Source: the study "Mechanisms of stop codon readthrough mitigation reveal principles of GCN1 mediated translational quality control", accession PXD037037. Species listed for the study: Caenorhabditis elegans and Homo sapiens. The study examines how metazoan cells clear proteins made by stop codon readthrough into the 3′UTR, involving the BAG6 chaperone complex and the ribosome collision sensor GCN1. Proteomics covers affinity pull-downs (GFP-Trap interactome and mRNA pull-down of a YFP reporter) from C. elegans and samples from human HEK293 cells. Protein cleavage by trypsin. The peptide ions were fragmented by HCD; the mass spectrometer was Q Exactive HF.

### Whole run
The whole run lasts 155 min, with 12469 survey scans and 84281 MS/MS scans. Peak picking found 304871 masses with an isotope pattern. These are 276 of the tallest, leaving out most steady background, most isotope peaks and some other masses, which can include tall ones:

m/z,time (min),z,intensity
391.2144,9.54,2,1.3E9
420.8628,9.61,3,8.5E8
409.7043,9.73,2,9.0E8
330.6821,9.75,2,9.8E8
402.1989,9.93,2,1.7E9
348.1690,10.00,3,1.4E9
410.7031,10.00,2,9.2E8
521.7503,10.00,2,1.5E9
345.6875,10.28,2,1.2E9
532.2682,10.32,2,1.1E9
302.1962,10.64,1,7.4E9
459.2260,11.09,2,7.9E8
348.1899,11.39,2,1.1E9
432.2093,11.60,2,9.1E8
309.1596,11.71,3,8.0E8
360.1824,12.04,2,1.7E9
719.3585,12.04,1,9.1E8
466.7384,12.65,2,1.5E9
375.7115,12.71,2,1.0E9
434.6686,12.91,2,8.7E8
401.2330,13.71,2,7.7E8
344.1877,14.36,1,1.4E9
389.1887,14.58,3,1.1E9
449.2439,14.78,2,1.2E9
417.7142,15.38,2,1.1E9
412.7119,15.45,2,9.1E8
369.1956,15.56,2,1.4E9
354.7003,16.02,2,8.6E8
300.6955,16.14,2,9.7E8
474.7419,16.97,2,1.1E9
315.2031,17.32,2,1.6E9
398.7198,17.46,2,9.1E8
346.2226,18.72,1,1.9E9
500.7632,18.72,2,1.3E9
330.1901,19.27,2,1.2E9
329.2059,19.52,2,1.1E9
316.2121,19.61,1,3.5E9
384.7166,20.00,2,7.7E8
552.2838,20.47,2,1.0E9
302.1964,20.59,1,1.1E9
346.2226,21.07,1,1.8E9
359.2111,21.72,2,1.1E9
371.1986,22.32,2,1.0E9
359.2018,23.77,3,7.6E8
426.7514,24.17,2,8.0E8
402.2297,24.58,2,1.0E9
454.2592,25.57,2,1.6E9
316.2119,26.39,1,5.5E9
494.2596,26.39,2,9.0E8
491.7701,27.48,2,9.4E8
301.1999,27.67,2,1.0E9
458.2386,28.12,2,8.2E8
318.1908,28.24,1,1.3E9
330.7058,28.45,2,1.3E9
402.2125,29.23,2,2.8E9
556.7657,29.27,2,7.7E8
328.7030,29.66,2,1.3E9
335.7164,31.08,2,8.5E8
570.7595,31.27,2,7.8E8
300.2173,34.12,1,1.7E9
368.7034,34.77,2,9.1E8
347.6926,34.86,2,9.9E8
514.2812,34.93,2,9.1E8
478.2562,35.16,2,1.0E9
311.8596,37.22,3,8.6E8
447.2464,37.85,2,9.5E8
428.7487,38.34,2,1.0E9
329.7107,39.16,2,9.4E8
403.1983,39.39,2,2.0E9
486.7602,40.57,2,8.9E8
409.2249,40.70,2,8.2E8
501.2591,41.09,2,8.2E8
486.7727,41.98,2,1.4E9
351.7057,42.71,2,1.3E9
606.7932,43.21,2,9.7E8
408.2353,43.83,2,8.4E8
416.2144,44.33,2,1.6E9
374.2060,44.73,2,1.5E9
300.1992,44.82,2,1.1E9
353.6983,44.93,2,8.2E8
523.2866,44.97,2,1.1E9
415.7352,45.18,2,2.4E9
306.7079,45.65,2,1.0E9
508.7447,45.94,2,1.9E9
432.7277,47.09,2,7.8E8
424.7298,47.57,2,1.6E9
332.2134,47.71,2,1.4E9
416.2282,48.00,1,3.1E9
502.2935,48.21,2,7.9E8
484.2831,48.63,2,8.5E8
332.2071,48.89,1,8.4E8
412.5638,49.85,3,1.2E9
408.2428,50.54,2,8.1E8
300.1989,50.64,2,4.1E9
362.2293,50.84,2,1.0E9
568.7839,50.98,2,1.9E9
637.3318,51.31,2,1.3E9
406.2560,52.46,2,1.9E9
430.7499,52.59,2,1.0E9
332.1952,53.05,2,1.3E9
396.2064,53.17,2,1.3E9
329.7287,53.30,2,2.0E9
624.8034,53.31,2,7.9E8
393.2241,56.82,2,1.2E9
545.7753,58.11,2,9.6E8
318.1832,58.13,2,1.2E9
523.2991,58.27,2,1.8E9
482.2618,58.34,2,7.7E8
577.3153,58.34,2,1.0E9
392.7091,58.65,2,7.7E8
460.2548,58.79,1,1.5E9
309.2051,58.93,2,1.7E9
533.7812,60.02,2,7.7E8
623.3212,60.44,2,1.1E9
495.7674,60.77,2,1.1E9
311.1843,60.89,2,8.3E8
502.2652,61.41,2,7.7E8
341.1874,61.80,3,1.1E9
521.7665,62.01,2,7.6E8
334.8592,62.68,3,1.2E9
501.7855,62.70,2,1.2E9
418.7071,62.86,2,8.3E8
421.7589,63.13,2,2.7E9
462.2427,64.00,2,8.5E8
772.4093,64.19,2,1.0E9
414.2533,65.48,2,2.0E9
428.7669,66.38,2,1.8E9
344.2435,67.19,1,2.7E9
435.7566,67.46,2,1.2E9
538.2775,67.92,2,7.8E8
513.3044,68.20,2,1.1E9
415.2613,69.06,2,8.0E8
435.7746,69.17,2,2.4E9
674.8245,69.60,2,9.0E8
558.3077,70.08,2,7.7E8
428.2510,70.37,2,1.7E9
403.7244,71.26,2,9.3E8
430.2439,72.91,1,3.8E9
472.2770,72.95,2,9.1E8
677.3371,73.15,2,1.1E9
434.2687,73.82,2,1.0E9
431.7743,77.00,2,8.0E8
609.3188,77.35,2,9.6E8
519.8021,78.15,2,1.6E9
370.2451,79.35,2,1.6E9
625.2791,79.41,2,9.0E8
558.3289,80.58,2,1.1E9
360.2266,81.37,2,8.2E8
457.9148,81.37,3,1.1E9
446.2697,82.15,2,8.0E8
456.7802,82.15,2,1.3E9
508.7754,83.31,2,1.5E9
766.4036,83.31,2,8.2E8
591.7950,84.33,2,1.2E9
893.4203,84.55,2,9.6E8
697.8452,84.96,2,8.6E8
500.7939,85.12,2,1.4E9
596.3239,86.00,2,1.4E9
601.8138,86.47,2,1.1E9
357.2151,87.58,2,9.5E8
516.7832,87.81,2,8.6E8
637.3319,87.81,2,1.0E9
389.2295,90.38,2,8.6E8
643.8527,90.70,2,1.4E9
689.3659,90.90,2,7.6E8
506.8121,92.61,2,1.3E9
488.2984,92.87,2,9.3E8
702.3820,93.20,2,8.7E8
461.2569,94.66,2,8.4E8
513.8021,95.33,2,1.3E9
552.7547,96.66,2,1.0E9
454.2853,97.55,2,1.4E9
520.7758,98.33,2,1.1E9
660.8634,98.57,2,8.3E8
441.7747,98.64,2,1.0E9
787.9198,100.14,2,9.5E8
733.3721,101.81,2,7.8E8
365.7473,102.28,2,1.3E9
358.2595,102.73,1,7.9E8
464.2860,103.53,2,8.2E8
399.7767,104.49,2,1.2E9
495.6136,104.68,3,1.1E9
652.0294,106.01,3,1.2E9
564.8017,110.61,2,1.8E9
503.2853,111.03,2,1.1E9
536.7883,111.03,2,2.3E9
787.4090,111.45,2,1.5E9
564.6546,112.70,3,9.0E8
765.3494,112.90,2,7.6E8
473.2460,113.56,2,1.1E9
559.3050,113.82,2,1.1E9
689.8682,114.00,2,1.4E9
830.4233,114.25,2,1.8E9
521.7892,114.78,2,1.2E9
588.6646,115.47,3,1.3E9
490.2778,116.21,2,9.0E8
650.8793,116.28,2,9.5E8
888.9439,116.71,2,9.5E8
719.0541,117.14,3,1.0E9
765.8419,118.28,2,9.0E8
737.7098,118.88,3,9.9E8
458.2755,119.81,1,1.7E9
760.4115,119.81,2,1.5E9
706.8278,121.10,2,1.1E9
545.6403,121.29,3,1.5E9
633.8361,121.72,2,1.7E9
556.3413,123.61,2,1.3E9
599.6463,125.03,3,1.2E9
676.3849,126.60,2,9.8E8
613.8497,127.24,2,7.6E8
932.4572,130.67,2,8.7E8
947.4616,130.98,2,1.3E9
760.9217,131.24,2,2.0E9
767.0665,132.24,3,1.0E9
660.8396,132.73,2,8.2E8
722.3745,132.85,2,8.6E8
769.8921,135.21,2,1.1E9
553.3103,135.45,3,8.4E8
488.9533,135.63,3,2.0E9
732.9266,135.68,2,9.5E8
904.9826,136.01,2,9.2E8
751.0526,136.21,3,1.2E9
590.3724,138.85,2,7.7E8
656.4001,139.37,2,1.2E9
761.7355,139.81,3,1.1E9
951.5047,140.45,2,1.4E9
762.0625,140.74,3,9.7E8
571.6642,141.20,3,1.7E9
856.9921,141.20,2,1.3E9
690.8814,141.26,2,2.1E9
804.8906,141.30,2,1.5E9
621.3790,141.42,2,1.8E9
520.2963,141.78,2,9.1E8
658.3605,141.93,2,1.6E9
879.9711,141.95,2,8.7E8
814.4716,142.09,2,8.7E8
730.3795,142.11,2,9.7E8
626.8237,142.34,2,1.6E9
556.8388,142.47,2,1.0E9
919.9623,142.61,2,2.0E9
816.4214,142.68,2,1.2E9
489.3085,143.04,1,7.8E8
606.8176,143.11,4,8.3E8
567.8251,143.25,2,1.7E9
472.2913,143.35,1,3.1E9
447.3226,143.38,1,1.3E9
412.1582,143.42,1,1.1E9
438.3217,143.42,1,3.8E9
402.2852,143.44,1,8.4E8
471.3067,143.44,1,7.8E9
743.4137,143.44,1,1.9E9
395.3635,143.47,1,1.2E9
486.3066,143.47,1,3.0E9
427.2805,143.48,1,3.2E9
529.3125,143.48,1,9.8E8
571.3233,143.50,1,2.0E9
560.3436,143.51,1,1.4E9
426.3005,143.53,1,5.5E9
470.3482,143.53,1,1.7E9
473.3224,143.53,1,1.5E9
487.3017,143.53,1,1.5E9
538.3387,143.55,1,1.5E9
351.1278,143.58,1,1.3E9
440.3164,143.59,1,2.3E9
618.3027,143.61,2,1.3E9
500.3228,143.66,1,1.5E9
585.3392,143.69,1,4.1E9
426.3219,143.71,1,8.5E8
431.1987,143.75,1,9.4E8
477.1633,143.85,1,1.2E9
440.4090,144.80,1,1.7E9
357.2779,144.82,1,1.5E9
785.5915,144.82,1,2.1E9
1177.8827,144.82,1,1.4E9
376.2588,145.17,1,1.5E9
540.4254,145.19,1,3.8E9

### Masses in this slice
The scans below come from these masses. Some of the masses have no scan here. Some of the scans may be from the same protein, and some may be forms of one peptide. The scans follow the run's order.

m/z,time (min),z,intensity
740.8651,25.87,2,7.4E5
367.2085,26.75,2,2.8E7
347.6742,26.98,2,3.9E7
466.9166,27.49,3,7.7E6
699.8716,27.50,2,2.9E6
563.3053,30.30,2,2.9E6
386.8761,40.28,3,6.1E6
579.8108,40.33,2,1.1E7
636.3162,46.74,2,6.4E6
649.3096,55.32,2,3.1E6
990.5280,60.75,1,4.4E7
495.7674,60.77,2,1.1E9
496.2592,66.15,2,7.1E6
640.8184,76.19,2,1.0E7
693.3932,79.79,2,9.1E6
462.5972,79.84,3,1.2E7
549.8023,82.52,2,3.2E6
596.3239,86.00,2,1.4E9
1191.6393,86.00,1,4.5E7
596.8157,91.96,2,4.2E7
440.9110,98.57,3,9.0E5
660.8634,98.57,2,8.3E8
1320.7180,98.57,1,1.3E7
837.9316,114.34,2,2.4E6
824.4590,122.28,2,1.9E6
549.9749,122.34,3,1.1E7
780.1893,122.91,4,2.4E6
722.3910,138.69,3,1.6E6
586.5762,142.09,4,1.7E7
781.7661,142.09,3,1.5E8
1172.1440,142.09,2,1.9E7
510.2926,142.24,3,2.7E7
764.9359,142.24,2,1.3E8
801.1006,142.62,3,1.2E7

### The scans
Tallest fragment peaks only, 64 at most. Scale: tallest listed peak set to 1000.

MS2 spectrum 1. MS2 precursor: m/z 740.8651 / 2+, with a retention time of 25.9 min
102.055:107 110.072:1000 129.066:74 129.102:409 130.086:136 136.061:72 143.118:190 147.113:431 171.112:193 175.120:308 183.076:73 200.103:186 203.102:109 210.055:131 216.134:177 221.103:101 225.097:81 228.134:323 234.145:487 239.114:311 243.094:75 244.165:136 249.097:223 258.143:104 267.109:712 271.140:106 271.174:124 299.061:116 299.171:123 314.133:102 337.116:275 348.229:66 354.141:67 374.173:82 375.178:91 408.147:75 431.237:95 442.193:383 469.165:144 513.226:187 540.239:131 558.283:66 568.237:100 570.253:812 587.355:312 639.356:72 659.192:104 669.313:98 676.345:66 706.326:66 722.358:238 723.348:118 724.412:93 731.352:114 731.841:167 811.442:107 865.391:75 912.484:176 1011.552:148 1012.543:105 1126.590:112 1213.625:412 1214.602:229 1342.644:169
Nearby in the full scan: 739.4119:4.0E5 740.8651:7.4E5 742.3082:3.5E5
Plausible peptides:
#1 HESDVTSHPTITR via the M+1 peak (99%)
From: LisH domain-containing protein (CELE_F46B6.5, H2L2B2)
Fragment assignments: 175.120 y1 | 587.355 y5 | 724.412 y6 | 811.442 y7 | 912.484 y8 | 1011.552 y9 | 1126.590 y10 | 1213.625 y11 | 1342.644 y12 | 267.109 b2 | 354.141 b3 | 469.165 b4 | 568.237 b5 | 249.097 b2-18 | 239.114 a2 | 540.239 a5 | 731.352 precursor-18^2+ | 731.841 precursor-17^2+ | 102.055 Imm-E | 110.072 Imm-H

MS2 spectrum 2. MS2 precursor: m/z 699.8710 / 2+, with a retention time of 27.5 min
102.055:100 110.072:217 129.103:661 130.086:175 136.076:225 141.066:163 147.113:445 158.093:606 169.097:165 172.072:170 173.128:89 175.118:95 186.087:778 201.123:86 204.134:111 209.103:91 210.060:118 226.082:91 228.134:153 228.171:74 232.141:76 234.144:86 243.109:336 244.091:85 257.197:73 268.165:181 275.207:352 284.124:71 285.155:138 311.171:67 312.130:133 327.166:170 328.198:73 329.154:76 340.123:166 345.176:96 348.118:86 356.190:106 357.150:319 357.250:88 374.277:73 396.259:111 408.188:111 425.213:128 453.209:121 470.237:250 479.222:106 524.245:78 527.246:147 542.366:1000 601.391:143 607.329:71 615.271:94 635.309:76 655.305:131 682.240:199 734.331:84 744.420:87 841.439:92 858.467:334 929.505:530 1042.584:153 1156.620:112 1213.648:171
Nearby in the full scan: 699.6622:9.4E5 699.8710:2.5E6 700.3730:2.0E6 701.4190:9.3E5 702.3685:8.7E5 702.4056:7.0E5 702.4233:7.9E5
Plausible peptides:
#1 NAGNLANSDPAVKK (99%)
From: ATP synthase-coupling factor 6, mitochondrial (atp-4, O16517)
Fragment assignments: 147.113 y1 | 275.207 y2 | 374.277 y3 | 542.366 y5 | 744.420 y7 | 858.467 y8 | 929.505 y9 | 1042.584 y10 | 1156.620 y11 | 1213.648 y12 | 607.329 y12^2+ | 186.087 b2 | 243.109 b3 | 357.150 b4 | 470.237 b5 | 655.305 b7 | 129.103 y1-18 | 130.086 y1-17 | 257.197 y2-18 | 357.250 y3-17 | 841.439 y8-17 | 226.082 b3-17 | 340.123 b4-17 | 453.209 b5-17 | 524.245 b6-17 | 158.093 a2 | 329.154 a4 | 169.097 internal PA | 172.072 internal GN | 228.134 internal NL | 228.171 internal VK | 268.165 internal PAV | 284.124 internal DPA | 285.155 internal GNL | 356.190 internal AGNL | 396.259 internal PAVK

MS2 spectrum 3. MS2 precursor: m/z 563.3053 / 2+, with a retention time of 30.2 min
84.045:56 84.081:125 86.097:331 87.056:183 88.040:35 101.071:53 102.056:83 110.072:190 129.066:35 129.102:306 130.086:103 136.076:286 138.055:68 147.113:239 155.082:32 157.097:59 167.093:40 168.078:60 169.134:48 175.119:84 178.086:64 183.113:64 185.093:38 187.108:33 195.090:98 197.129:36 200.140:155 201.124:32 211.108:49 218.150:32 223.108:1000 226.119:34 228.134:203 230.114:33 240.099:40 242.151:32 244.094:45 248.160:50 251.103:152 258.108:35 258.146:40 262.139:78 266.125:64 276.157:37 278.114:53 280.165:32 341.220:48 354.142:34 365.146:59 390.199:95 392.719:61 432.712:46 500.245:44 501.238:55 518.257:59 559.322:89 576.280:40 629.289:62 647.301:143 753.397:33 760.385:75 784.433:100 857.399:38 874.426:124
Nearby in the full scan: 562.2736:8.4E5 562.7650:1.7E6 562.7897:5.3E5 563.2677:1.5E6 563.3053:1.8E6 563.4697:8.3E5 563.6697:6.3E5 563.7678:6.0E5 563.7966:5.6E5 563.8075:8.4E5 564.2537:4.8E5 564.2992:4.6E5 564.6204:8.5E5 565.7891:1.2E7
Plausible peptides:
#1 INNPQNLNAK (99%)
From: LisH domain-containing protein (CELE_F46B6.5, H2L2B2)
Fragment assignments: 147.113 y1 | 218.150 y2 | 559.322 y5 | 280.165 y5^2+ | 784.433 y7 | 392.719 y7^2+ | 228.134 b2 | 129.102 y1-18 | 130.086 y1-17 | 201.124 y2-17 | 211.108 b2-17 | 200.140 a2 | 84.045 Imm-Q-17 | 84.081 Imm-K-17 | 86.097 Imm-L/I | 87.056 Imm-N | 101.071 Imm-Q
Probably mixed in: SYNIEQNEK, charge 2, m/z 562.77; its peaks: 251.103 b2 | 276.157 y2 | 365.146 b3 | 390.199 y3 | 518.257 y4 | 647.301 y5 | 760.385 y6 | 874.426 y7

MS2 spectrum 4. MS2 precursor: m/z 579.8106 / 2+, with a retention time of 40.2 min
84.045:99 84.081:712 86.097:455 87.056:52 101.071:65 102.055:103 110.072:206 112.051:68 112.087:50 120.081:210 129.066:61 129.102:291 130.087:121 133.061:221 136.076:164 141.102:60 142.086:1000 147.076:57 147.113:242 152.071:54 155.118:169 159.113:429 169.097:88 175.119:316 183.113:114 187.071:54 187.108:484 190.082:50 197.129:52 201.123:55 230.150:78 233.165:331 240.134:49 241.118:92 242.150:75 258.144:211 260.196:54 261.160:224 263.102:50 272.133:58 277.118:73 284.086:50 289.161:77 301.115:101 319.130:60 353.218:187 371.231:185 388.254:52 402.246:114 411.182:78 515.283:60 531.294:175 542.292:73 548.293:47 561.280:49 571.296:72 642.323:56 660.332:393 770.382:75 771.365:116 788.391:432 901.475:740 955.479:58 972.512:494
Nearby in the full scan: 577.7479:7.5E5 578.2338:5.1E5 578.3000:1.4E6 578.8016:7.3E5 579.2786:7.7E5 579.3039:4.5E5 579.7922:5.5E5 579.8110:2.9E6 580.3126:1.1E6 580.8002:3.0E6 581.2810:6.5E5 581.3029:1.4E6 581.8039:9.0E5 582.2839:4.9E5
Plausible peptides:
#1 K[Carboxymethyl]ALQEELNR (75%)
From: ATP synthase-coupling factor 6, mitochondrial (atp-4, O16517), if the peptide is right
Fragment assignments: 175.119 y1 | 289.161 y2 | 402.246 y3 | 531.294 y4 | 660.332 y5 | 788.391 y6 | 901.475 y7 | 972.512 y8 | 258.144 b2 | 371.231 b3 | 272.133 y2-17 | 642.323 y5-18 | 770.382 y6-18 | 771.365 y6-17 | 955.479 y8-17 | 240.134 b2-18 | 241.118 b2-17 | 353.218 b3-18 | 159.113 a1 | 230.150 a2 | 571.296 precursor-17^2+ | 242.150 internal LQ | 84.045 Imm-E-18 | 86.097 Imm-L/I | 87.056 Imm-N | 101.071 Imm-Q | 102.055 Imm-E | 112.087 Imm-R-17

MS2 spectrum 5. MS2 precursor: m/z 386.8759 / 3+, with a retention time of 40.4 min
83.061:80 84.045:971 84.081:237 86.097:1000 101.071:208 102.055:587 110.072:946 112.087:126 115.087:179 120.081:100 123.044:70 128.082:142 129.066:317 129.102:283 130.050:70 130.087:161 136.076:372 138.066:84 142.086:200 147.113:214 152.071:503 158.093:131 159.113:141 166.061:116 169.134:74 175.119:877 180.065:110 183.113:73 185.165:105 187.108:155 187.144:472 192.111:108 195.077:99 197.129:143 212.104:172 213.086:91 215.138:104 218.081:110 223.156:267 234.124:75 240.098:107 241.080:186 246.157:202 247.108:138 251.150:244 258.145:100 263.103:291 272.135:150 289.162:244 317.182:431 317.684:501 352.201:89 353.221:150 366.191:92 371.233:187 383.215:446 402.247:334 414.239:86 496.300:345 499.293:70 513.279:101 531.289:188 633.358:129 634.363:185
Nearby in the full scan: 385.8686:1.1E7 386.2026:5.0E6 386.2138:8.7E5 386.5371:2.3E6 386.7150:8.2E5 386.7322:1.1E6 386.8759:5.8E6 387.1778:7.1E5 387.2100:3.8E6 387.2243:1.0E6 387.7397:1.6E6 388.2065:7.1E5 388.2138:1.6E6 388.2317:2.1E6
Plausible peptides:
#1 K[Carboxymethyl]ALQEELNR (75%)
From: ATP synthase-coupling factor 6, mitochondrial (atp-4, O16517), if the peptide is right
Fragment assignments: 175.119 y1 | 289.162 y2 | 402.247 y3 | 531.289 y4 | 258.145 b2 | 371.233 b3 | 499.293 b4 | 158.093 y1-17 | 272.135 y2-17 | 513.279 y4-18 | 353.221 b3-18 | 159.113 a1 | 84.045 Imm-E-18 | 86.097 Imm-L/I | 101.071 Imm-Q | 102.055 Imm-E | 112.087 Imm-R-17

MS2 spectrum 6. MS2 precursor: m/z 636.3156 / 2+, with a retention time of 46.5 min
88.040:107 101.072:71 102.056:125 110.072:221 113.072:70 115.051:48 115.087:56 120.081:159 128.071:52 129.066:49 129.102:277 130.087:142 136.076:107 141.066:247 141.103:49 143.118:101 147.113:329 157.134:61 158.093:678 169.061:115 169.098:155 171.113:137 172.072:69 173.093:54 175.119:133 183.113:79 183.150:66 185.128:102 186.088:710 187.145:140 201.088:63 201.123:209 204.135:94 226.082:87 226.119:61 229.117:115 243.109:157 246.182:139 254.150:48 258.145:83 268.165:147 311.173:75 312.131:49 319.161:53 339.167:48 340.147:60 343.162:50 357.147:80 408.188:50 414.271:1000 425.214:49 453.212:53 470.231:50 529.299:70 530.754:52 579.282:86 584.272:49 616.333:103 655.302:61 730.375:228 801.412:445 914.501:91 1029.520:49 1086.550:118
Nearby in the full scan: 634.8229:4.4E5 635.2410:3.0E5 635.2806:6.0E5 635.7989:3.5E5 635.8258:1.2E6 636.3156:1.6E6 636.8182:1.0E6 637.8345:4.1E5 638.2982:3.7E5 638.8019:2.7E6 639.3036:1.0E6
Compared with scan 2, this peptide measures about 127.11 Da lighter. Shared peaks include scan 2's b2, b3 and y1. Moved by the same mass: that scan's y11 to 1029.520 (y10 here), y12 to 1086.550 (y11 here).
Plausible peptides:
#1 NAGN[Deamidated]LANSDPAVK (99%)
From: ATP synthase-coupling factor 6, mitochondrial (atp-4, O16517)
Fragment assignments: 147.113 y1 | 246.182 y2 | 414.271 y4 | 529.299 y5 | 616.333 y6 | 730.375 y7 | 801.412 y8 | 914.501 y9 | 1029.520 y10 | 1086.550 y11 | 186.088 b2 | 243.109 b3 | 129.102 y1-18 | 130.087 y1-17 | 169.061 b2-17 | 226.082 b3-17 | 453.212 b5-18 | 158.093 a2 | 101.072 internal AG-28 | 129.066 internal AG | 141.103 internal PA-28 | 143.118 internal AV-28 | 157.134 internal LA-28 | 169.098 internal PA | 171.113 internal AV | 185.128 internal LA | 201.123 internal N[Deamidated]L-28 | 229.117 internal N[Deamidated]L | 268.165 internal PAV | 88.040 Imm-D

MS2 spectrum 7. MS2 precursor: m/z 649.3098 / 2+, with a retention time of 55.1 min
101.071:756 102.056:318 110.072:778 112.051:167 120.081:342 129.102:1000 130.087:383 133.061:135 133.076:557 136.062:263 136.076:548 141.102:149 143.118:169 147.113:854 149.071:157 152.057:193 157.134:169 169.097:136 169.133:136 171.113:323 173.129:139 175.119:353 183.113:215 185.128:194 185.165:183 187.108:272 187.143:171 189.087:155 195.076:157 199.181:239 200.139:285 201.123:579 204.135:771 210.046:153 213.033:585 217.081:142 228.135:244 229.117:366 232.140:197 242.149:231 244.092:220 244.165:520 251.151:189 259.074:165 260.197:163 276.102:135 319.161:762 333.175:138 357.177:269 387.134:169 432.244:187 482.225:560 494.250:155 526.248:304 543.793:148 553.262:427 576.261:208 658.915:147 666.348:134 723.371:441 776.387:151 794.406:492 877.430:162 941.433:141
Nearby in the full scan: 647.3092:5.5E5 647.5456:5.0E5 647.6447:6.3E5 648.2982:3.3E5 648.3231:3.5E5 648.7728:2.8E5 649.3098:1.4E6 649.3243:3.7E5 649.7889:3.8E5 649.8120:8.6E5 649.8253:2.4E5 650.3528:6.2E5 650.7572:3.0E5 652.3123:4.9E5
Plausible peptides:
#1 LDQM[Oxidation]AGLAYN[Deamidated]GK (99%)
From: Uncharacterized protein C44B7.5 (C44B7.5, Q18594)
Fragment assignments: 147.113 y1 | 204.135 y2 | 319.161 y3 | 482.225 y4 | 553.262 y5 | 666.348 y6 | 723.371 y7 | 794.406 y8 | 941.433 y9 | 229.117 b2 | 357.177 b3 | 129.102 y1-18 | 130.087 y1-17 | 187.108 y2-17 | 201.123 a2 | 242.149 internal AGL | 276.102 internal M[Oxidation]AG | 101.071 Imm-Q | 136.076 Imm-Y

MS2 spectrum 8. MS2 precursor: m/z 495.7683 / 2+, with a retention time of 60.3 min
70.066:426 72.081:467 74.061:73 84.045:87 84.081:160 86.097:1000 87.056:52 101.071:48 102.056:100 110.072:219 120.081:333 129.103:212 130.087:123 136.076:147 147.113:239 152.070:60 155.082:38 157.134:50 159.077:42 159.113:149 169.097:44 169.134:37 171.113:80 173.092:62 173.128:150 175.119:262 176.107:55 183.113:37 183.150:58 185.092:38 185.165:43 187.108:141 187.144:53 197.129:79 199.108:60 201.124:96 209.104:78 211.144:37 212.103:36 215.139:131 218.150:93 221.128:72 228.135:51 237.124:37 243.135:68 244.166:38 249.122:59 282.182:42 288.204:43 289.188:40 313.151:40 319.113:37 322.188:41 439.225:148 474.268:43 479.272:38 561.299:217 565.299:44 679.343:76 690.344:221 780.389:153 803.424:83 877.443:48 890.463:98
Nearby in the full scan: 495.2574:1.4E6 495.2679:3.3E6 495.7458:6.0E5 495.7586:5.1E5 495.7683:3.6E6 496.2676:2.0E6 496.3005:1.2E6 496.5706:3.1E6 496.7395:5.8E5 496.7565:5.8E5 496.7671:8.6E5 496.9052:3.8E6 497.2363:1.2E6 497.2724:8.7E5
Plausible peptides:
#1 LPTNFEAAK (99%)
From: ATP synthase-coupling factor 6, mitochondrial (atp-4, O16517)
Fragment assignments: 147.113 y1 | 218.150 y2 | 289.188 y3 | 565.299 y5 | 679.343 y6 | 780.389 y7 | 877.443 y8 | 439.225 y8^2+ | 211.144 b2 | 129.103 y1-18 | 130.087 y1-17 | 201.124 y2-17 | 183.150 a2 | 313.151 internal PTN | 70.066 Imm-P | 74.061 Imm-T | 84.045 Imm-E-18 | 84.081 Imm-K-17 | 86.097 Imm-L/I | 87.056 Imm-N | 102.056 Imm-E | 120.081 Imm-F

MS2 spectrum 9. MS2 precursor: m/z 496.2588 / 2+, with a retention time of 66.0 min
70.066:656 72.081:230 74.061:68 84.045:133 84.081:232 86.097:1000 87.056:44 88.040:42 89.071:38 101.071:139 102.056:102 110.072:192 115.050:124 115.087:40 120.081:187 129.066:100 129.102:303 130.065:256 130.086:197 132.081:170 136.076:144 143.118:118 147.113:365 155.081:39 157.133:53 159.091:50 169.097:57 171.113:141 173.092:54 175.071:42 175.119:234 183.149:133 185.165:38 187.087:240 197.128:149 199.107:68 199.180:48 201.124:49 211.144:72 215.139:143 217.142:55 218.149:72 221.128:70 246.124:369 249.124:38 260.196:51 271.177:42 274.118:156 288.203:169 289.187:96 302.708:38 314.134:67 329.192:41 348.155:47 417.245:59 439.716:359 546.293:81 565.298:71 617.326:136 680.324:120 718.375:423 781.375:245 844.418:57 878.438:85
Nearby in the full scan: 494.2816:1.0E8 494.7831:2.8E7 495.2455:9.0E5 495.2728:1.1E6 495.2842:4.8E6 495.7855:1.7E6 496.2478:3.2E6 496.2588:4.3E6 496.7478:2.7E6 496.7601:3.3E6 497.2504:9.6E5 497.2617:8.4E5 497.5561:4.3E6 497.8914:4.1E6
Against scan 8, the neutral mass is about 0.98 Da heavier. The peaks in common include scan 8's b2, y1, y2, y3 and y5. Shifted by that mass, divided by the ion's charge: that scan's y6 to 680.324, y7 to 781.375, y8^2+ to 439.716.
Plausible peptides:
#1 LPTN[Deamidated]FEAAK (99%)
From: ATP synthase-coupling factor 6, mitochondrial (atp-4, O16517)
Fragment assignments: 147.113 y1 | 218.149 y2 | 289.187 y3 | 565.298 y5 | 680.324 y6 | 781.375 y7 | 439.716 y8^2+ | 211.144 b2 | 129.102 y1-18 | 130.086 y1-17 | 201.124 y2-17 | 271.177 y3-18 | 183.149 a2 | 314.134 internal PTN[Deamidated] | 348.155 internal FEA | 70.066 Imm-P | 74.061 Imm-T | 84.045 Imm-E-18 | 84.081 Imm-K-17 | 86.097 Imm-L/I | 102.056 Imm-E | 120.081 Imm-F

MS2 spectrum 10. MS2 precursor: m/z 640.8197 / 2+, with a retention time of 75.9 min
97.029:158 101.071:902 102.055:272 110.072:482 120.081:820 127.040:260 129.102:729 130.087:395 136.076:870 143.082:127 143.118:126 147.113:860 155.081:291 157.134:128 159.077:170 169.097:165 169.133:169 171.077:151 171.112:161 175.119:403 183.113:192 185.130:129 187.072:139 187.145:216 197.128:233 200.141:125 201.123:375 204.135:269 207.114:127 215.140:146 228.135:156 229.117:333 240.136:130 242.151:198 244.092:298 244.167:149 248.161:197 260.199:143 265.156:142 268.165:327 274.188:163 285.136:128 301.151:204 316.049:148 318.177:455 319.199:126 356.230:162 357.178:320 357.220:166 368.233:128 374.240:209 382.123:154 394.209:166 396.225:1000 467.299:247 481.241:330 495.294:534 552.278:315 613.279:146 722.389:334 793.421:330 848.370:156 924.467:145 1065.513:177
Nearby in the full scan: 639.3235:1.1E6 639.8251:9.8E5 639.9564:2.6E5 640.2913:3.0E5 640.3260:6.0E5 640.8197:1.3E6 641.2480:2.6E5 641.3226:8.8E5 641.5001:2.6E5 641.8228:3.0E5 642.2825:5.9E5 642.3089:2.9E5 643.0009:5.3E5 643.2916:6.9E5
Compared with scan 7, the neutral mass is about 16.98 Da lighter. Shared peaks include scan 7's b2, b3, y1 and y2. Shifted by that mass: scan 7's y9 to 924.467.
Plausible peptides:
#1 LDQMAGLAYNGK (99%)
From: Uncharacterized protein C44B7.5 (C44B7.5, Q18594)
Fragment assignments: 147.113 y1 | 204.135 y2 | 318.177 y3 | 481.241 y4 | 552.278 y5 | 722.389 y7 | 793.421 y8 | 924.467 y9 | 229.117 b2 | 357.178 b3 | 129.102 y1-18 | 130.087 y1-17 | 301.151 y3-17 | 201.123 a2 | 242.151 internal AGL | 101.071 Imm-Q | 136.076 Imm-Y

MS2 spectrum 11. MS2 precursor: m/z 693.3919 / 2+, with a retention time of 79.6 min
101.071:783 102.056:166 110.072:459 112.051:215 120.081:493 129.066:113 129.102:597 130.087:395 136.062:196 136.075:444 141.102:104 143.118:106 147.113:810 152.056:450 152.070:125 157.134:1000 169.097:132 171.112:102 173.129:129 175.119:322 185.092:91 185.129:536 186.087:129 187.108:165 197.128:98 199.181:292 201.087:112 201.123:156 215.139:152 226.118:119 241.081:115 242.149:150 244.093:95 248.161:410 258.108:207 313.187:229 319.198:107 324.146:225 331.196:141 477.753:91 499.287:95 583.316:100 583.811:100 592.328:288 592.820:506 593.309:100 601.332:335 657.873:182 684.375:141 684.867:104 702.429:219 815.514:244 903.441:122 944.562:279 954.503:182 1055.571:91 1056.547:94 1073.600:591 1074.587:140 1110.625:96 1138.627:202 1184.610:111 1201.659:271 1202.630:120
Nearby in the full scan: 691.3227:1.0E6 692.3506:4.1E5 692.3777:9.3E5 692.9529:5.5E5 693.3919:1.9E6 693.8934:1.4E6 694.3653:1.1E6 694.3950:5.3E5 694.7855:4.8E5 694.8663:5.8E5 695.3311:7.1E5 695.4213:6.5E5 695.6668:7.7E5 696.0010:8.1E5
Plausible peptides:
#1 ALQEELNRLATK (99%)
From: ATP synthase-coupling factor 6, mitochondrial (atp-4, O16517)
Fragment assignments: 147.113 y1 | 248.161 y2 | 319.198 y3 | 702.429 y6 | 815.514 y7 | 944.562 y8 | 1073.600 y9 | 1201.659 y10 | 601.332 y10^2+ | 657.873 y11^2+ | 185.129 b2 | 313.187 b3 | 954.503 b8 | 477.753 b8^2+ | 1138.627 b10 | 129.102 y1-18 | 130.087 y1-17 | 592.328 y10-18^2+ | 592.820 y10-17^2+ | 157.134 a2 | 1110.625 a10 | 242.149 internal LQ | 258.108 internal QE | 101.071 Imm-Q | 102.056 Imm-E

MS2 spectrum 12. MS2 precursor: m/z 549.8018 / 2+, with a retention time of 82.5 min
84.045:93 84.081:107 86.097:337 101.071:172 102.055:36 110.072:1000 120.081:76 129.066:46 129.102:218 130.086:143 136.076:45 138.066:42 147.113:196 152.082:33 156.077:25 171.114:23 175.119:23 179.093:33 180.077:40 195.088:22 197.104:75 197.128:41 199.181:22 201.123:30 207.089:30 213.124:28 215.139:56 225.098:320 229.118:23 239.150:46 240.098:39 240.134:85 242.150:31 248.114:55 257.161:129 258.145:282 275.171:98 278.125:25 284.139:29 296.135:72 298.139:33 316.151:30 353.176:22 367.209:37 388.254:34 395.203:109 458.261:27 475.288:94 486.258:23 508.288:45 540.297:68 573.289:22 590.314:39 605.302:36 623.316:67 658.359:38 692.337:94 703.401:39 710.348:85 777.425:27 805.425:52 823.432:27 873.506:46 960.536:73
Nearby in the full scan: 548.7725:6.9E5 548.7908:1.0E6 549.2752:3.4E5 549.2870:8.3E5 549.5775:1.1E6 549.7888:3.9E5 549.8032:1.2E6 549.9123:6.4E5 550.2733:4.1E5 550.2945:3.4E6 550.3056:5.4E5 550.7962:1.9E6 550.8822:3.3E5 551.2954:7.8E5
Plausible peptides:
#1 QQLAPWVEK (70%)
#2 HRIESSIEK (10%)
From: Replication factor C subunit 2 (rfc-2, O44175), if the peptide is right
Fragment assignments (top candidate): 147.113 y1 | 658.359 y5 | 823.432 b7 | 129.102 y1-18 | 130.086 y1-17 | 258.145 y2-18 | 240.098 b2-17 | 353.176 b3-17 | 805.425 b7-18 | 101.071 a1 | 84.045 Imm-E-18 | 84.081 Imm-K-17 | 86.097 Imm-L/I | 102.055 Imm-E

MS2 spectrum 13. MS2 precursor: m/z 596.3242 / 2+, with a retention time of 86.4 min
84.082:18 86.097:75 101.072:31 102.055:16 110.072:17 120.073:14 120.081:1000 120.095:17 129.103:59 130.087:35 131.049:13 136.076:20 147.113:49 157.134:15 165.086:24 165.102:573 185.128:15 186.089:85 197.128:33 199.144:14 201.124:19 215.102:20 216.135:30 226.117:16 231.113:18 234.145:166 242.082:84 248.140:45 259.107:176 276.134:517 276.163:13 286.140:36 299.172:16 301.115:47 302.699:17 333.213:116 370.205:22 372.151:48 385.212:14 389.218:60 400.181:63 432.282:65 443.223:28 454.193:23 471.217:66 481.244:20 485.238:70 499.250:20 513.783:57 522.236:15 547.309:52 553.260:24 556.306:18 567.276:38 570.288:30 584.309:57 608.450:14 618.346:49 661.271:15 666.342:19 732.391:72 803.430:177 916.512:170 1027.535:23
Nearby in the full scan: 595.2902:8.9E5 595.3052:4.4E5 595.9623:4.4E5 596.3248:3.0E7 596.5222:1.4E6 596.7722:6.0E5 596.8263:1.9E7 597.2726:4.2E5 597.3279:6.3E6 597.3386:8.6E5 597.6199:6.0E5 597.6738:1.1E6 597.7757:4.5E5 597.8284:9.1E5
Plausible peptides:
#1 FQLANADVVSK (99%)
From: ATP synthase-coupling factor 6, mitochondrial (atp-4, O16517)
Fragment assignments: 147.113 y1 | 234.145 y2 | 333.213 y3 | 432.282 y4 | 547.309 y5 | 618.346 y6 | 732.391 y7 | 803.430 y8 | 916.512 y9 | 276.134 b2 | 389.218 b3 | 129.103 y1-18 | 130.087 y1-17 | 216.135 y2-18 | 513.783 y10-18^2+ | 259.107 b2-17 | 248.140 a2 | 157.134 internal LA-28 | 185.128 internal LA | 186.089 internal AN | 199.144 internal VV | 215.102 internal DV | 286.140 internal ADV | 299.172 internal LAN | 301.115 internal NAD | 372.151 internal ANAD | 400.181 internal NADV | 84.082 Imm-K-17 | 86.097 Imm-L/I | 101.072 Imm-Q | 120.081 Imm-F

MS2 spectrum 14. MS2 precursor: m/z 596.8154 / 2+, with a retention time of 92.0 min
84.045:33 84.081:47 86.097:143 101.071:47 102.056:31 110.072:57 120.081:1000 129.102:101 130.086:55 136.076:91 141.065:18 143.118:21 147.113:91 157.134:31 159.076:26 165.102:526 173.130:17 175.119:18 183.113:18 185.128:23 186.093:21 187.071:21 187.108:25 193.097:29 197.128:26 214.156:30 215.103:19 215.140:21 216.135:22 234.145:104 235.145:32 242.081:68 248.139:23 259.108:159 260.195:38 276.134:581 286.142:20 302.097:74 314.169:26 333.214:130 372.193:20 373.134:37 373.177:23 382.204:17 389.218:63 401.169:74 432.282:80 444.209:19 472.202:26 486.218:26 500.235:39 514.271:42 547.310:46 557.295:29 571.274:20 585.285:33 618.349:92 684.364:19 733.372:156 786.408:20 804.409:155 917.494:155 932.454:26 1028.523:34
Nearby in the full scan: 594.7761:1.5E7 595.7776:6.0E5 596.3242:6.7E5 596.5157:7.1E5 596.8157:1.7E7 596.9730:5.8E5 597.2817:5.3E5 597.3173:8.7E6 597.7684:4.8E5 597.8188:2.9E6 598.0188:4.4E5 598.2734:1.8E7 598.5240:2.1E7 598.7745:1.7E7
Relative to scan 13, this peptide measures about 0.98 Da heavier. Shared peaks include scan 13's b2, b3, y1, y2, y3, y4, y5 and y6. Moved by the same mass: that scan's y7 to 733.372, y8 to 804.409, y9 to 917.494.
Plausible peptides:
#1 FQLAN[Deamidated]ADVVSK (99%)
From: ATP synthase-coupling factor 6, mitochondrial (atp-4, O16517)
Fragment assignments: 147.113 y1 | 234.145 y2 | 333.214 y3 | 432.282 y4 | 547.310 y5 | 618.349 y6 | 733.372 y7 | 804.409 y8 | 917.494 y9 | 276.134 b2 | 389.218 b3 | 129.102 y1-18 | 130.086 y1-17 | 216.135 y2-18 | 514.271 y10-18^2+ | 259.108 b2-17 | 372.193 b3-17 | 248.139 a2 | 157.134 internal LA-28 | 159.076 internal AN[Deamidated]-28 | 185.128 internal LA | 187.071 internal AN[Deamidated] | 187.108 internal VS | 215.103 internal DV | 286.142 internal ADV | 302.097 internal N[Deamidated]AD | 314.169 internal DVV | 373.134 internal AN[Deamidated]AD | 401.169 internal N[Deamidated]ADV | 84.045 Imm-Q-17 | 84.081 Imm-K-17 | 86.097 Imm-L/I | 101.071 Imm-Q | 120.081 Imm-F

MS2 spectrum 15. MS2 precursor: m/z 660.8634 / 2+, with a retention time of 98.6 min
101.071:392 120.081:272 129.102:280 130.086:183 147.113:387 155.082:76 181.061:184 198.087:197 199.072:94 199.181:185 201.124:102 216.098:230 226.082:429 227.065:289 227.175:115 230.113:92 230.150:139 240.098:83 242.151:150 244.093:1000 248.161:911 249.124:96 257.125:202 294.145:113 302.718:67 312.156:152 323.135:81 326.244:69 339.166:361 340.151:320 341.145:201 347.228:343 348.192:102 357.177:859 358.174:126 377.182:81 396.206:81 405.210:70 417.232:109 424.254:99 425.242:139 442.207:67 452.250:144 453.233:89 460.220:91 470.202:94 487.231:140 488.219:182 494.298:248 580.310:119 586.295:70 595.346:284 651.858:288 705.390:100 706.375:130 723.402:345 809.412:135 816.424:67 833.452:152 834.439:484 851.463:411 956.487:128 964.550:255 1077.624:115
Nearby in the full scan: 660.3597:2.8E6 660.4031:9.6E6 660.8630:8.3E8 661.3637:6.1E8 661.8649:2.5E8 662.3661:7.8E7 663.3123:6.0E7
Plausible peptides:
#1 QDLIQQTFVTK (99%)
From: ATP synthase-coupling factor 6, mitochondrial (atp-4, O16517)
Fragment assignments: 147.113 y1 | 248.161 y2 | 347.228 y3 | 494.298 y4 | 595.346 y5 | 723.402 y6 | 851.463 y7 | 964.550 y8 | 1077.624 y9 | 244.093 b2 | 357.177 b3 | 129.102 y1-18 | 130.086 y1-17 | 230.150 y2-18 | 705.390 y6-18 | 706.375 y6-17 | 833.452 y7-18 | 834.439 y7-17 | 417.232 y7-18^2+ | 226.082 b2-18 | 227.065 b2-17 | 339.166 b3-18 | 340.151 b3-17 | 452.250 b4-18 | 453.233 b4-17 | 580.310 b5-18 | 809.412 b7-18 | 956.487 b8-18 | 101.071 a1 | 216.098 a2 | 651.858 precursor-18^2+ | 199.181 internal LI-28 | 201.124 internal VT | 227.175 internal LI | 230.113 internal QT | 242.151 internal IQ | 249.124 internal TF | 257.125 internal QQ | 348.192 internal TFV | 358.174 internal QQT | 377.182 internal QTF | 120.081 Imm-F

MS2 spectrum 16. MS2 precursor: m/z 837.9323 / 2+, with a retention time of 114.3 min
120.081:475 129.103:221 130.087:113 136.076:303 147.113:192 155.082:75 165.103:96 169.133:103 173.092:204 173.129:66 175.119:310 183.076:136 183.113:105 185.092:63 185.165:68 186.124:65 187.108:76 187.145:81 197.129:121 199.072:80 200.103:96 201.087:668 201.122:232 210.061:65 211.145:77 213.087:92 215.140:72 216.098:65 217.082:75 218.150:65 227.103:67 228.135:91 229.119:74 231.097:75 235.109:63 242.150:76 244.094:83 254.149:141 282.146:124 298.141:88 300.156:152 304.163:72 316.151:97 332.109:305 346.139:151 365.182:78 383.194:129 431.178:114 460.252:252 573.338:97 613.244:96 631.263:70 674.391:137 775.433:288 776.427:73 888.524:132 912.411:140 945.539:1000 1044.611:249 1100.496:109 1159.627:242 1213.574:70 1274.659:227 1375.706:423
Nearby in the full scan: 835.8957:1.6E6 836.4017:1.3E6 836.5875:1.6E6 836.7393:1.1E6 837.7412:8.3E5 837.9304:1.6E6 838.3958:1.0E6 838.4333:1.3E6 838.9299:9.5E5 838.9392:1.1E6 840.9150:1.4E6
Plausible peptides:
#1 EAVTDDVGLTTIGVER (99%)
From: Thioredoxin reductase 1 (trxr-1, Q17745)
Fragment assignments: 175.119 y1 | 304.163 y2 | 460.252 y4 | 573.338 y5 | 674.391 y6 | 775.433 y7 | 888.524 y8 | 945.539 y9 | 1044.611 y10 | 1159.627 y11 | 1274.659 y12 | 1375.706 y13 | 201.087 b2 | 300.156 b3 | 631.263 b6 | 183.076 b2-18 | 282.146 b3-18 | 383.194 b4-18 | 613.244 b6-18 | 173.092 a2 | 173.129 internal VT-28 | 183.113 internal VT-18 | 187.145 internal LT-28 | 197.129 internal LT-18 | 199.072 internal TD-18 | 201.122 internal VT | 215.140 internal LT | 217.082 internal TD | 229.119 internal VE | 298.141 internal VTD-18 | 316.151 internal VTD | 332.109 internal TDD | 431.178 internal VTDD

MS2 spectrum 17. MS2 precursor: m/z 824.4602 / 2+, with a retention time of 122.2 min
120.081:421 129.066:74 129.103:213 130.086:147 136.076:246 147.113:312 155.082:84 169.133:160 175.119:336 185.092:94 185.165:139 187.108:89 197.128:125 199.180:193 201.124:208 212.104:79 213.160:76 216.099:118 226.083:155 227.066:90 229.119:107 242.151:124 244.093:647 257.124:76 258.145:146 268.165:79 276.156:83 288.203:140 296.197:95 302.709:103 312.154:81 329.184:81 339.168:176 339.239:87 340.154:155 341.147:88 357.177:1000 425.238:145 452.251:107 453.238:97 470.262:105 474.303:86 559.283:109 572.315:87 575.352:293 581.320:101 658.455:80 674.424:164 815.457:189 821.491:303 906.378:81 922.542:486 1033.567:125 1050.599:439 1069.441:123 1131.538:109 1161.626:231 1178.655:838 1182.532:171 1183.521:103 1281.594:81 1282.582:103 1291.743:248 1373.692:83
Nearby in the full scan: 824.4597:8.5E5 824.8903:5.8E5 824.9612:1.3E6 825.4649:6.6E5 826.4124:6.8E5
Relative to scan 15, the neutral mass is about 327.19 Da heavier. The peaks in common include that scan's b2 and b3. Shifted by that mass: that scan's y1 to 474.303 (y3 here), y2 to 575.352 (y4 here), y3 to 674.424 (y5 here), y4 to 821.491 (y6 here), y5 to 922.542 (y7 here).
Plausible peptides:
#1 QDLIQQTFVTK[Carboxymethyl]IR (75%)
From: ATP synthase-coupling factor 6, mitochondrial (atp-4, O16517), if the peptide is right
Fragment assignments: 175.119 y1 | 288.203 y2 | 474.303 y3 | 575.352 y4 | 674.424 y5 | 821.491 y6 | 922.542 y7 | 1050.599 y8 | 1178.655 y9 | 1291.743 y10 | 244.093 b2 | 357.177 b3 | 470.262 b4 | 1033.567 y8-17 | 1161.626 y9-17 | 581.320 y9-17^2+ | 226.083 b2-18 | 227.066 b2-17 | 339.168 b3-18 | 340.154 b3-17 | 452.251 b4-18 | 453.238 b4-17 | 216.099 a2 | 329.184 a3 | 815.457 precursor-18^2+ | 201.124 internal VT | 229.119 internal DL | 242.151 internal IQ | 257.124 internal QQ | 120.081 Imm-F

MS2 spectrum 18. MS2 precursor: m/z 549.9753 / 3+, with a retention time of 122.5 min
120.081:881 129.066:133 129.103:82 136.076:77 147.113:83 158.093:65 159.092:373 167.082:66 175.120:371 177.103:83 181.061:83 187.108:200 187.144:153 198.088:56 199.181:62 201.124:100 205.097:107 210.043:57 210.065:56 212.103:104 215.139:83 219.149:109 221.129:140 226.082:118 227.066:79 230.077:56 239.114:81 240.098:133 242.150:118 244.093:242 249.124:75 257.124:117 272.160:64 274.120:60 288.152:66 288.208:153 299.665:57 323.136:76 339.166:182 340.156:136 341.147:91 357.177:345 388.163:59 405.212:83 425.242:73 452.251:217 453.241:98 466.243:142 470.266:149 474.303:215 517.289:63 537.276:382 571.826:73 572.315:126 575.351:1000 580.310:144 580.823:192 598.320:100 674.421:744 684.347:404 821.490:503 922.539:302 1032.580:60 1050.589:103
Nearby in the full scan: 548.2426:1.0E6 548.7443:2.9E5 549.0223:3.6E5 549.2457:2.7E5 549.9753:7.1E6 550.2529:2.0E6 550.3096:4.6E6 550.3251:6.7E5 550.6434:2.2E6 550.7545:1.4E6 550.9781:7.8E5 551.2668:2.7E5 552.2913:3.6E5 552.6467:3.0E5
Against scan 15, this peptide measures about 327.19 Da heavier. Shared peaks include scan 15's b2 and b3. Moved by the same mass: that scan's y1 to 474.303 (y3 here), y2 to 575.351 (y4 here), y3 to 674.421 (y5 here), y4 to 821.490 (y6 here), y5 to 922.539 (y7 here).
Plausible peptides:
#1 QDLIQQTFVTK[Carboxymethyl]IR (75%)
From: ATP synthase-coupling factor 6, mitochondrial (atp-4, O16517), if the peptide is right
Fragment assignments: 175.120 y1 | 288.208 y2 | 474.303 y3 | 575.351 y4 | 674.421 y5 | 821.490 y6 | 922.539 y7 | 1050.589 y8 | 244.093 b2 | 357.177 b3 | 470.266 b4 | 598.320 b5 | 158.093 y1-17 | 1032.580 y8-18 | 517.289 y8-17^2+ | 580.823 y9-18^2+ | 226.082 b2-18 | 227.066 b2-17 | 339.166 b3-18 | 452.251 b4-18 | 580.310 b5-18 | 201.124 internal VT | 221.129 internal TF-28 | 242.150 internal IQ | 249.124 internal TF | 257.124 internal QQ | 120.081 Imm-F

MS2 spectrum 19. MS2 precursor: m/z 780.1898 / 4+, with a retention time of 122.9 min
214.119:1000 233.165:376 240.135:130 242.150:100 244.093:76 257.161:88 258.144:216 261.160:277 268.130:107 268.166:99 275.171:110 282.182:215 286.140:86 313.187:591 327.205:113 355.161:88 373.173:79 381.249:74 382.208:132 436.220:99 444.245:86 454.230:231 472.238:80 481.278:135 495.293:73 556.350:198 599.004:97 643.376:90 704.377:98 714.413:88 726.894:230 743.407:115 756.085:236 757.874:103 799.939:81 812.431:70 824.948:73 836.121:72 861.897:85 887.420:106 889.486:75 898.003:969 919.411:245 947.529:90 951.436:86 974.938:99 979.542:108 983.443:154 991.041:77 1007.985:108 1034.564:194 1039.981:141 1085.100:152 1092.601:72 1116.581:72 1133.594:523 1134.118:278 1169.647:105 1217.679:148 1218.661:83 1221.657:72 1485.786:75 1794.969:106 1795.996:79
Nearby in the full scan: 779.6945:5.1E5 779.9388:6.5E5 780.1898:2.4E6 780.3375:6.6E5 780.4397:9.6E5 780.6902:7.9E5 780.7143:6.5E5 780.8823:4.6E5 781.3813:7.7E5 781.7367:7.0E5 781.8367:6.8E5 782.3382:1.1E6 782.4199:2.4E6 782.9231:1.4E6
Plausible peptides:
#1 VNVLSVAPAPTSSVPVIHQQLHQASPAIQK via the M+1 peak (99%)
From: LisH domain-containing protein (CELE_F46B6.5, H2L2B2)
Fragment assignments: 275.171 y2 | 556.350 y5 | 643.376 y6 | 714.413 y7 | 979.542 y9 | 1092.601 y10 | 1485.786 y13 | 743.407 y13^2+ | 799.939 y14^2+ | 1794.969 y16 | 898.003 y16^2+ | 599.004 y16^3+ | 947.529 y17^2+ | 991.041 y18^2+ | 1034.564 y19^2+ | 1085.100 y20^2+ | 756.085 y21^3+ | 1217.679 y23^2+ | 214.119 b2 | 313.187 b3 | 257.161 y2-18 | 258.144 y2-17 | 889.486 y16-17^2+ | 495.293 b5-18 | 240.135 internal APA | 242.150 internal QL | 268.130 internal PTS-18 | 268.166 internal VAP | 282.182 internal PAI | 286.140 internal PTS | 327.205 internal NVL | 373.173 internal PTSS | 454.230 internal PAPTS | 472.238 internal PTSSV

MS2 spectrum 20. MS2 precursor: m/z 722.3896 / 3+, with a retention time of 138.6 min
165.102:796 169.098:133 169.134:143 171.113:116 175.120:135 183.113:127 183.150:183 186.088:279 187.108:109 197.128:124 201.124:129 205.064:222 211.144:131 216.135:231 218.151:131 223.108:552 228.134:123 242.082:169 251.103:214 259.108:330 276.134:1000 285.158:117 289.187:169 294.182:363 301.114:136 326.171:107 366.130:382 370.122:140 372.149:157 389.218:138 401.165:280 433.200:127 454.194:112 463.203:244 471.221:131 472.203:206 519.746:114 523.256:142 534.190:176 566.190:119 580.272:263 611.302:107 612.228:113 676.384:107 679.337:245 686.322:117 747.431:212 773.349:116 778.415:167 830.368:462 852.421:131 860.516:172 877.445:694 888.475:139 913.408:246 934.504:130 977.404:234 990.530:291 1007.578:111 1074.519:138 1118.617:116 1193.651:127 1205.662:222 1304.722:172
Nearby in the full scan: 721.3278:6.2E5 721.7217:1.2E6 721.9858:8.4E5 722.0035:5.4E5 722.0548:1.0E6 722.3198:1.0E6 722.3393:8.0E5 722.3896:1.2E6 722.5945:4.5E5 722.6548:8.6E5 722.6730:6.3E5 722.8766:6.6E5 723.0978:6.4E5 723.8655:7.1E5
Plausible peptides:
#1 FQLANADVVSKLPTNFEAAK via the M+2 peak (98%)
From: ATP synthase-coupling factor 6, mitochondrial (atp-4, O16517)
Fragment assignments: 218.151 y2 | 289.187 y3 | 679.337 y6 | 877.445 y8 | 990.530 y9 | 1118.617 y10 | 1205.662 y11 | 1304.722 y12 | 276.134 b2 | 389.218 b3 | 201.124 y2-17 | 259.108 b2-17 | 301.114 internal NAD | 372.149 internal ANAD

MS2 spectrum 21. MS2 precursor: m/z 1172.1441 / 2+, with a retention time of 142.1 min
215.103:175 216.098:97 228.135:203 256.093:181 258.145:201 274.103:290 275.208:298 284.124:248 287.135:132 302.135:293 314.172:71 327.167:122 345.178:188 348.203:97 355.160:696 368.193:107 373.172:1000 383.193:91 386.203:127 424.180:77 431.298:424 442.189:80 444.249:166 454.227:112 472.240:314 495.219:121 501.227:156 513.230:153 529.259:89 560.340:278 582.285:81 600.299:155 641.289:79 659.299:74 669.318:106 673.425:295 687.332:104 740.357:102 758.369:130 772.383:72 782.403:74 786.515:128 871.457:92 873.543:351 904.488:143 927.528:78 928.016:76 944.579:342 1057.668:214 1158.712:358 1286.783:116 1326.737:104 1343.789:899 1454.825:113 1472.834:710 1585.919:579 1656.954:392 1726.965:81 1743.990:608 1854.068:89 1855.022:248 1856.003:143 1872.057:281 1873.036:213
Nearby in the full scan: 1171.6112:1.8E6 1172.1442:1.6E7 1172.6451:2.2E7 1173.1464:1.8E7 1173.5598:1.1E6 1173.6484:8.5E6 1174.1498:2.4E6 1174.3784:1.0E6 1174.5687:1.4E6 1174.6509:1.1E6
Plausible peptides:
#1 VDSAVQSALEGQTLASLLEGVKK (99%)
From: ATP synthase-coupling factor 6, mitochondrial (atp-4, O16517)
Fragment assignments: 275.208 y2 | 431.298 y4 | 560.340 y5 | 673.425 y6 | 786.515 y7 | 873.543 y8 | 944.579 y9 | 1057.668 y10 | 1158.712 y11 | 1343.789 y13 | 1472.834 y14 | 1585.919 y15 | 1656.954 y16 | 1743.990 y17 | 1872.057 y18 | 215.103 b2 | 302.135 b3 | 373.172 b4 | 472.240 b5 | 600.299 b6 | 687.332 b7 | 758.369 b8 | 871.457 b9 | 1454.825 y14-18 | 1726.965 y17-17 | 1855.022 y18-17 | 927.528 y18-18^2+ | 928.016 y18-17^2+ | 284.124 b3-18 | 355.160 b4-18 | 454.227 b5-18 | 582.285 b6-18 | 669.318 b7-18 | 740.357 b8-18 | 345.178 a4 | 444.249 a5 | 216.098 internal QS | 228.135 internal VQ | 256.093 internal DSA-18 | 258.145 internal SAV | 274.103 internal DSA | 287.135 internal QSA | 314.172 internal ALE | 386.203 internal SAVQ

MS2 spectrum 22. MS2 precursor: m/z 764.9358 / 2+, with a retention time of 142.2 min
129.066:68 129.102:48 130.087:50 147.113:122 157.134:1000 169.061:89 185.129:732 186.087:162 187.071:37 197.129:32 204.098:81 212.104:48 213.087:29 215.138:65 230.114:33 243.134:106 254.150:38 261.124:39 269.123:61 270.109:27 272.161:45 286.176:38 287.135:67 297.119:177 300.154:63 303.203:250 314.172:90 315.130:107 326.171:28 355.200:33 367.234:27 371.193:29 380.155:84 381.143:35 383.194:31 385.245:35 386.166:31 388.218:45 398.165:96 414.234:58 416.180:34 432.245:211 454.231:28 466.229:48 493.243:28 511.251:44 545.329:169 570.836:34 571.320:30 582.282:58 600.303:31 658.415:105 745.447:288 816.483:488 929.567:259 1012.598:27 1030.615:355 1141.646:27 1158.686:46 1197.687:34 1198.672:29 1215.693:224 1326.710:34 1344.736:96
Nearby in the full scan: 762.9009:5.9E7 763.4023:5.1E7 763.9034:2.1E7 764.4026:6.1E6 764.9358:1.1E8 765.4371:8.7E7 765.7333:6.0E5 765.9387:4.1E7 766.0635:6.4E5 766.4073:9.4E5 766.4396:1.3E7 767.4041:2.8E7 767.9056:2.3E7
Plausible peptides:
#1 ALEGQTLASLLEGVK (99%)
From: ATP synthase-coupling factor 6, mitochondrial (atp-4, O16517)
Fragment assignments: 147.113 y1 | 303.203 y3 | 432.245 y4 | 545.329 y5 | 658.415 y6 | 745.447 y7 | 816.483 y8 | 929.567 y9 | 1030.615 y10 | 1215.693 y12 | 1344.736 y13 | 185.129 b2 | 314.172 b3 | 371.193 b4 | 600.303 b6 | 129.102 y1-18 | 130.087 y1-17 | 414.234 y4-18 | 1012.598 y10-18 | 1141.646 y11-17 | 570.836 y11-18^2+ | 1197.687 y12-18 | 1198.672 y12-17 | 157.134 a2 | 286.176 a3 | 169.061 internal EG-18 | 186.087 internal GQ | 187.071 internal EG | 197.129 internal TL-18 | 212.104 internal QT-18 | 215.138 internal TL | 230.114 internal QT | 243.134 internal LE | 254.150 internal LAS-18 | 269.123 internal GQT-18 | 272.161 internal LAS | 287.135 internal GQT | 297.119 internal EGQ-18 | 300.154 internal LEG | 315.130 internal EGQ | 385.245 internal LASL | 416.180 internal EGQT

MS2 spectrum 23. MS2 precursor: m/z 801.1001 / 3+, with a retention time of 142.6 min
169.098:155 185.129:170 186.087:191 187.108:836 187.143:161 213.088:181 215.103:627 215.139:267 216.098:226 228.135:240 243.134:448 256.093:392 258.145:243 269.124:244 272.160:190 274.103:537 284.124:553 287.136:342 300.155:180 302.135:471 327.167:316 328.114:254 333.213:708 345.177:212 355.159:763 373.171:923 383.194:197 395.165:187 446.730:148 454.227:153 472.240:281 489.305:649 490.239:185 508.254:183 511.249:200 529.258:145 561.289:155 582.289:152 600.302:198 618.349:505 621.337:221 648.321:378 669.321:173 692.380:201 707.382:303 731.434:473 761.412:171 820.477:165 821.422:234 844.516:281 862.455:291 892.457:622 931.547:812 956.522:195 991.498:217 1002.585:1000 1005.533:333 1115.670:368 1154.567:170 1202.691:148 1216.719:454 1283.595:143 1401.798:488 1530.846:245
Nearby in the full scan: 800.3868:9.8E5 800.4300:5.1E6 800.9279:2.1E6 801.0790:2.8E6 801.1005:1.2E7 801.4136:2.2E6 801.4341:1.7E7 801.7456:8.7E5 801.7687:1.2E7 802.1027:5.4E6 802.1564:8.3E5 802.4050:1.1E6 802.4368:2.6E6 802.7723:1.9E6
Against scan 21, the neutral mass is about 58.00 Da heavier. Recurring here: scan 21's b2, b3, b4, b5 and b6. Shifted by that mass: scan 21's y2 to 333.213, y4 to 489.305, y5 to 618.349, y6 to 731.434, y7 to 844.516.
Plausible peptides:
#1 VDSAVQSALEGQTLASLLEGVK[Carboxymethyl]K (50%)
#2 VDSAVQSALEGQTLASLLEGVKK[Carboxymethyl] (25%)
From: ATP synthase-coupling factor 6, mitochondrial (atp-4, O16517), if the peptide is right
Fragment assignments (top candidate): 333.213 y2 | 489.305 y4 | 618.349 y5 | 731.434 y6 | 844.516 y7 | 931.547 y8 | 1002.585 y9 | 1115.670 y10 | 1216.719 y11 | 1401.798 y13 | 1530.846 y14 | 215.103 b2 | 302.135 b3 | 373.171 b4 | 472.240 b5 | 600.302 b6 | 956.522 y18-18^2+ | 284.124 b3-18 | 355.159 b4-18 | 454.227 b5-18 | 582.289 b6-18 | 669.321 b7-18 | 187.108 a2 | 345.177 a4 | 185.129 internal AL | 186.087 internal GQ | 187.143 internal TL-28 | 215.139 internal TL | 216.098 internal QS | 228.135 internal VQ | 243.134 internal LE | 256.093 internal DSA-18 | 258.145 internal SAV | 269.124 internal QSA-18 | 272.160 internal SAL | 274.103 internal DSA | 287.136 internal QSA | 300.155 internal LEG

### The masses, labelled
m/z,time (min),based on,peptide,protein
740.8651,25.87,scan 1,HESDVTSHPTITR via the M+1 peak,LisH domain-containing protein (H2L2B2)
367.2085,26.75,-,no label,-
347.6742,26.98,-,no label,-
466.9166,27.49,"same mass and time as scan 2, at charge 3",NAGNLANSDPAVKK,atp-4
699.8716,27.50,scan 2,NAGNLANSDPAVKK,atp-4
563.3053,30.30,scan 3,INNPQNLNAK,LisH domain-containing protein (H2L2B2)
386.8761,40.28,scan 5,K[Carboxymethyl]ALQEELNR (uncertain),"atp-4, if the peptide is right"
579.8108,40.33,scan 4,K[Carboxymethyl]ALQEELNR (uncertain),"atp-4, if the peptide is right"
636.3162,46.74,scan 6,NAGN[Deamidated]LANSDPAVK,atp-4
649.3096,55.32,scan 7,LDQM[Oxidation]AGLAYN[Deamidated]GK,C44B7.5
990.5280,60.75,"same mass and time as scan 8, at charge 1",LPTNFEAAK,atp-4
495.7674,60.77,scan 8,LPTNFEAAK,atp-4
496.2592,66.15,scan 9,LPTN[Deamidated]FEAAK,atp-4
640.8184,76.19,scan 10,LDQMAGLAYNGK,C44B7.5
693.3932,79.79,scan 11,ALQEELNRLATK,atp-4
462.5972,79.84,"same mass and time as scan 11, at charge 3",ALQEELNRLATK,atp-4
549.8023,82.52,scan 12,QQLAPWVEK (uncertain),"rfc-2, if the peptide is right"
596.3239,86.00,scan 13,FQLANADVVSK,atp-4
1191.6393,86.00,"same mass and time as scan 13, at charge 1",FQLANADVVSK,atp-4
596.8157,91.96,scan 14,FQLAN[Deamidated]ADVVSK,atp-4
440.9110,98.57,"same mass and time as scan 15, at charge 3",QDLIQQTFVTK,atp-4
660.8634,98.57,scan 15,QDLIQQTFVTK,atp-4
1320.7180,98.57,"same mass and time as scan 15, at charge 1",QDLIQQTFVTK,atp-4
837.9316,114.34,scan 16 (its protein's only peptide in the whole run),EAVTDDVGLTTIGVER,trxr-1 (rests on one peptide)
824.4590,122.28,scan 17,QDLIQQTFVTK[Carboxymethyl]IR (uncertain),"atp-4, if the peptide is right"
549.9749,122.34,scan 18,QDLIQQTFVTK[Carboxymethyl]IR (uncertain),"atp-4, if the peptide is right"
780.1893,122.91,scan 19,VNVLSVAPAPTSSVPVIHQQLHQASPAIQK via the M+1 peak,LisH domain-containing protein (H2L2B2)
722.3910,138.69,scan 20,FQLANADVVSKLPTNFEAAK via the M+2 peak,atp-4
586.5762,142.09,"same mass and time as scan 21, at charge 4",VDSAVQSALEGQTLASLLEGVKK,atp-4
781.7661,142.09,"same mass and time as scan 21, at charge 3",VDSAVQSALEGQTLASLLEGVKK,atp-4
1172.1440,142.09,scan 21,VDSAVQSALEGQTLASLLEGVKK,atp-4
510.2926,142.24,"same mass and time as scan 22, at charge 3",ALEGQTLASLLEGVK,atp-4
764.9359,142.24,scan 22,ALEGQTLASLLEGVK,atp-4
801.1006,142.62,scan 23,VDSAVQSALEGQTLASLLEGVK[Carboxymethyl]K (uncertain),"atp-4, if the peptide is right"

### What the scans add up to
- Scans 1, 3 and 19: 3 peptides of LisH domain-containing protein (CELE_F46B6.5, H2L2B2). These scans cover residues 190-219, 255-264 and 489-501 of its 831 residues.
- Scans 2, 6, 8, 9, 11, 13, 14, 15, 20, 21 and 22: 9 peptides of ATP synthase-coupling factor 6, mitochondrial (atp-4, O16517). These scans cover residues 19-29 and 36-104 of its 129 residues. Scans 4, 5, 17, 18 and 23 may belong here too.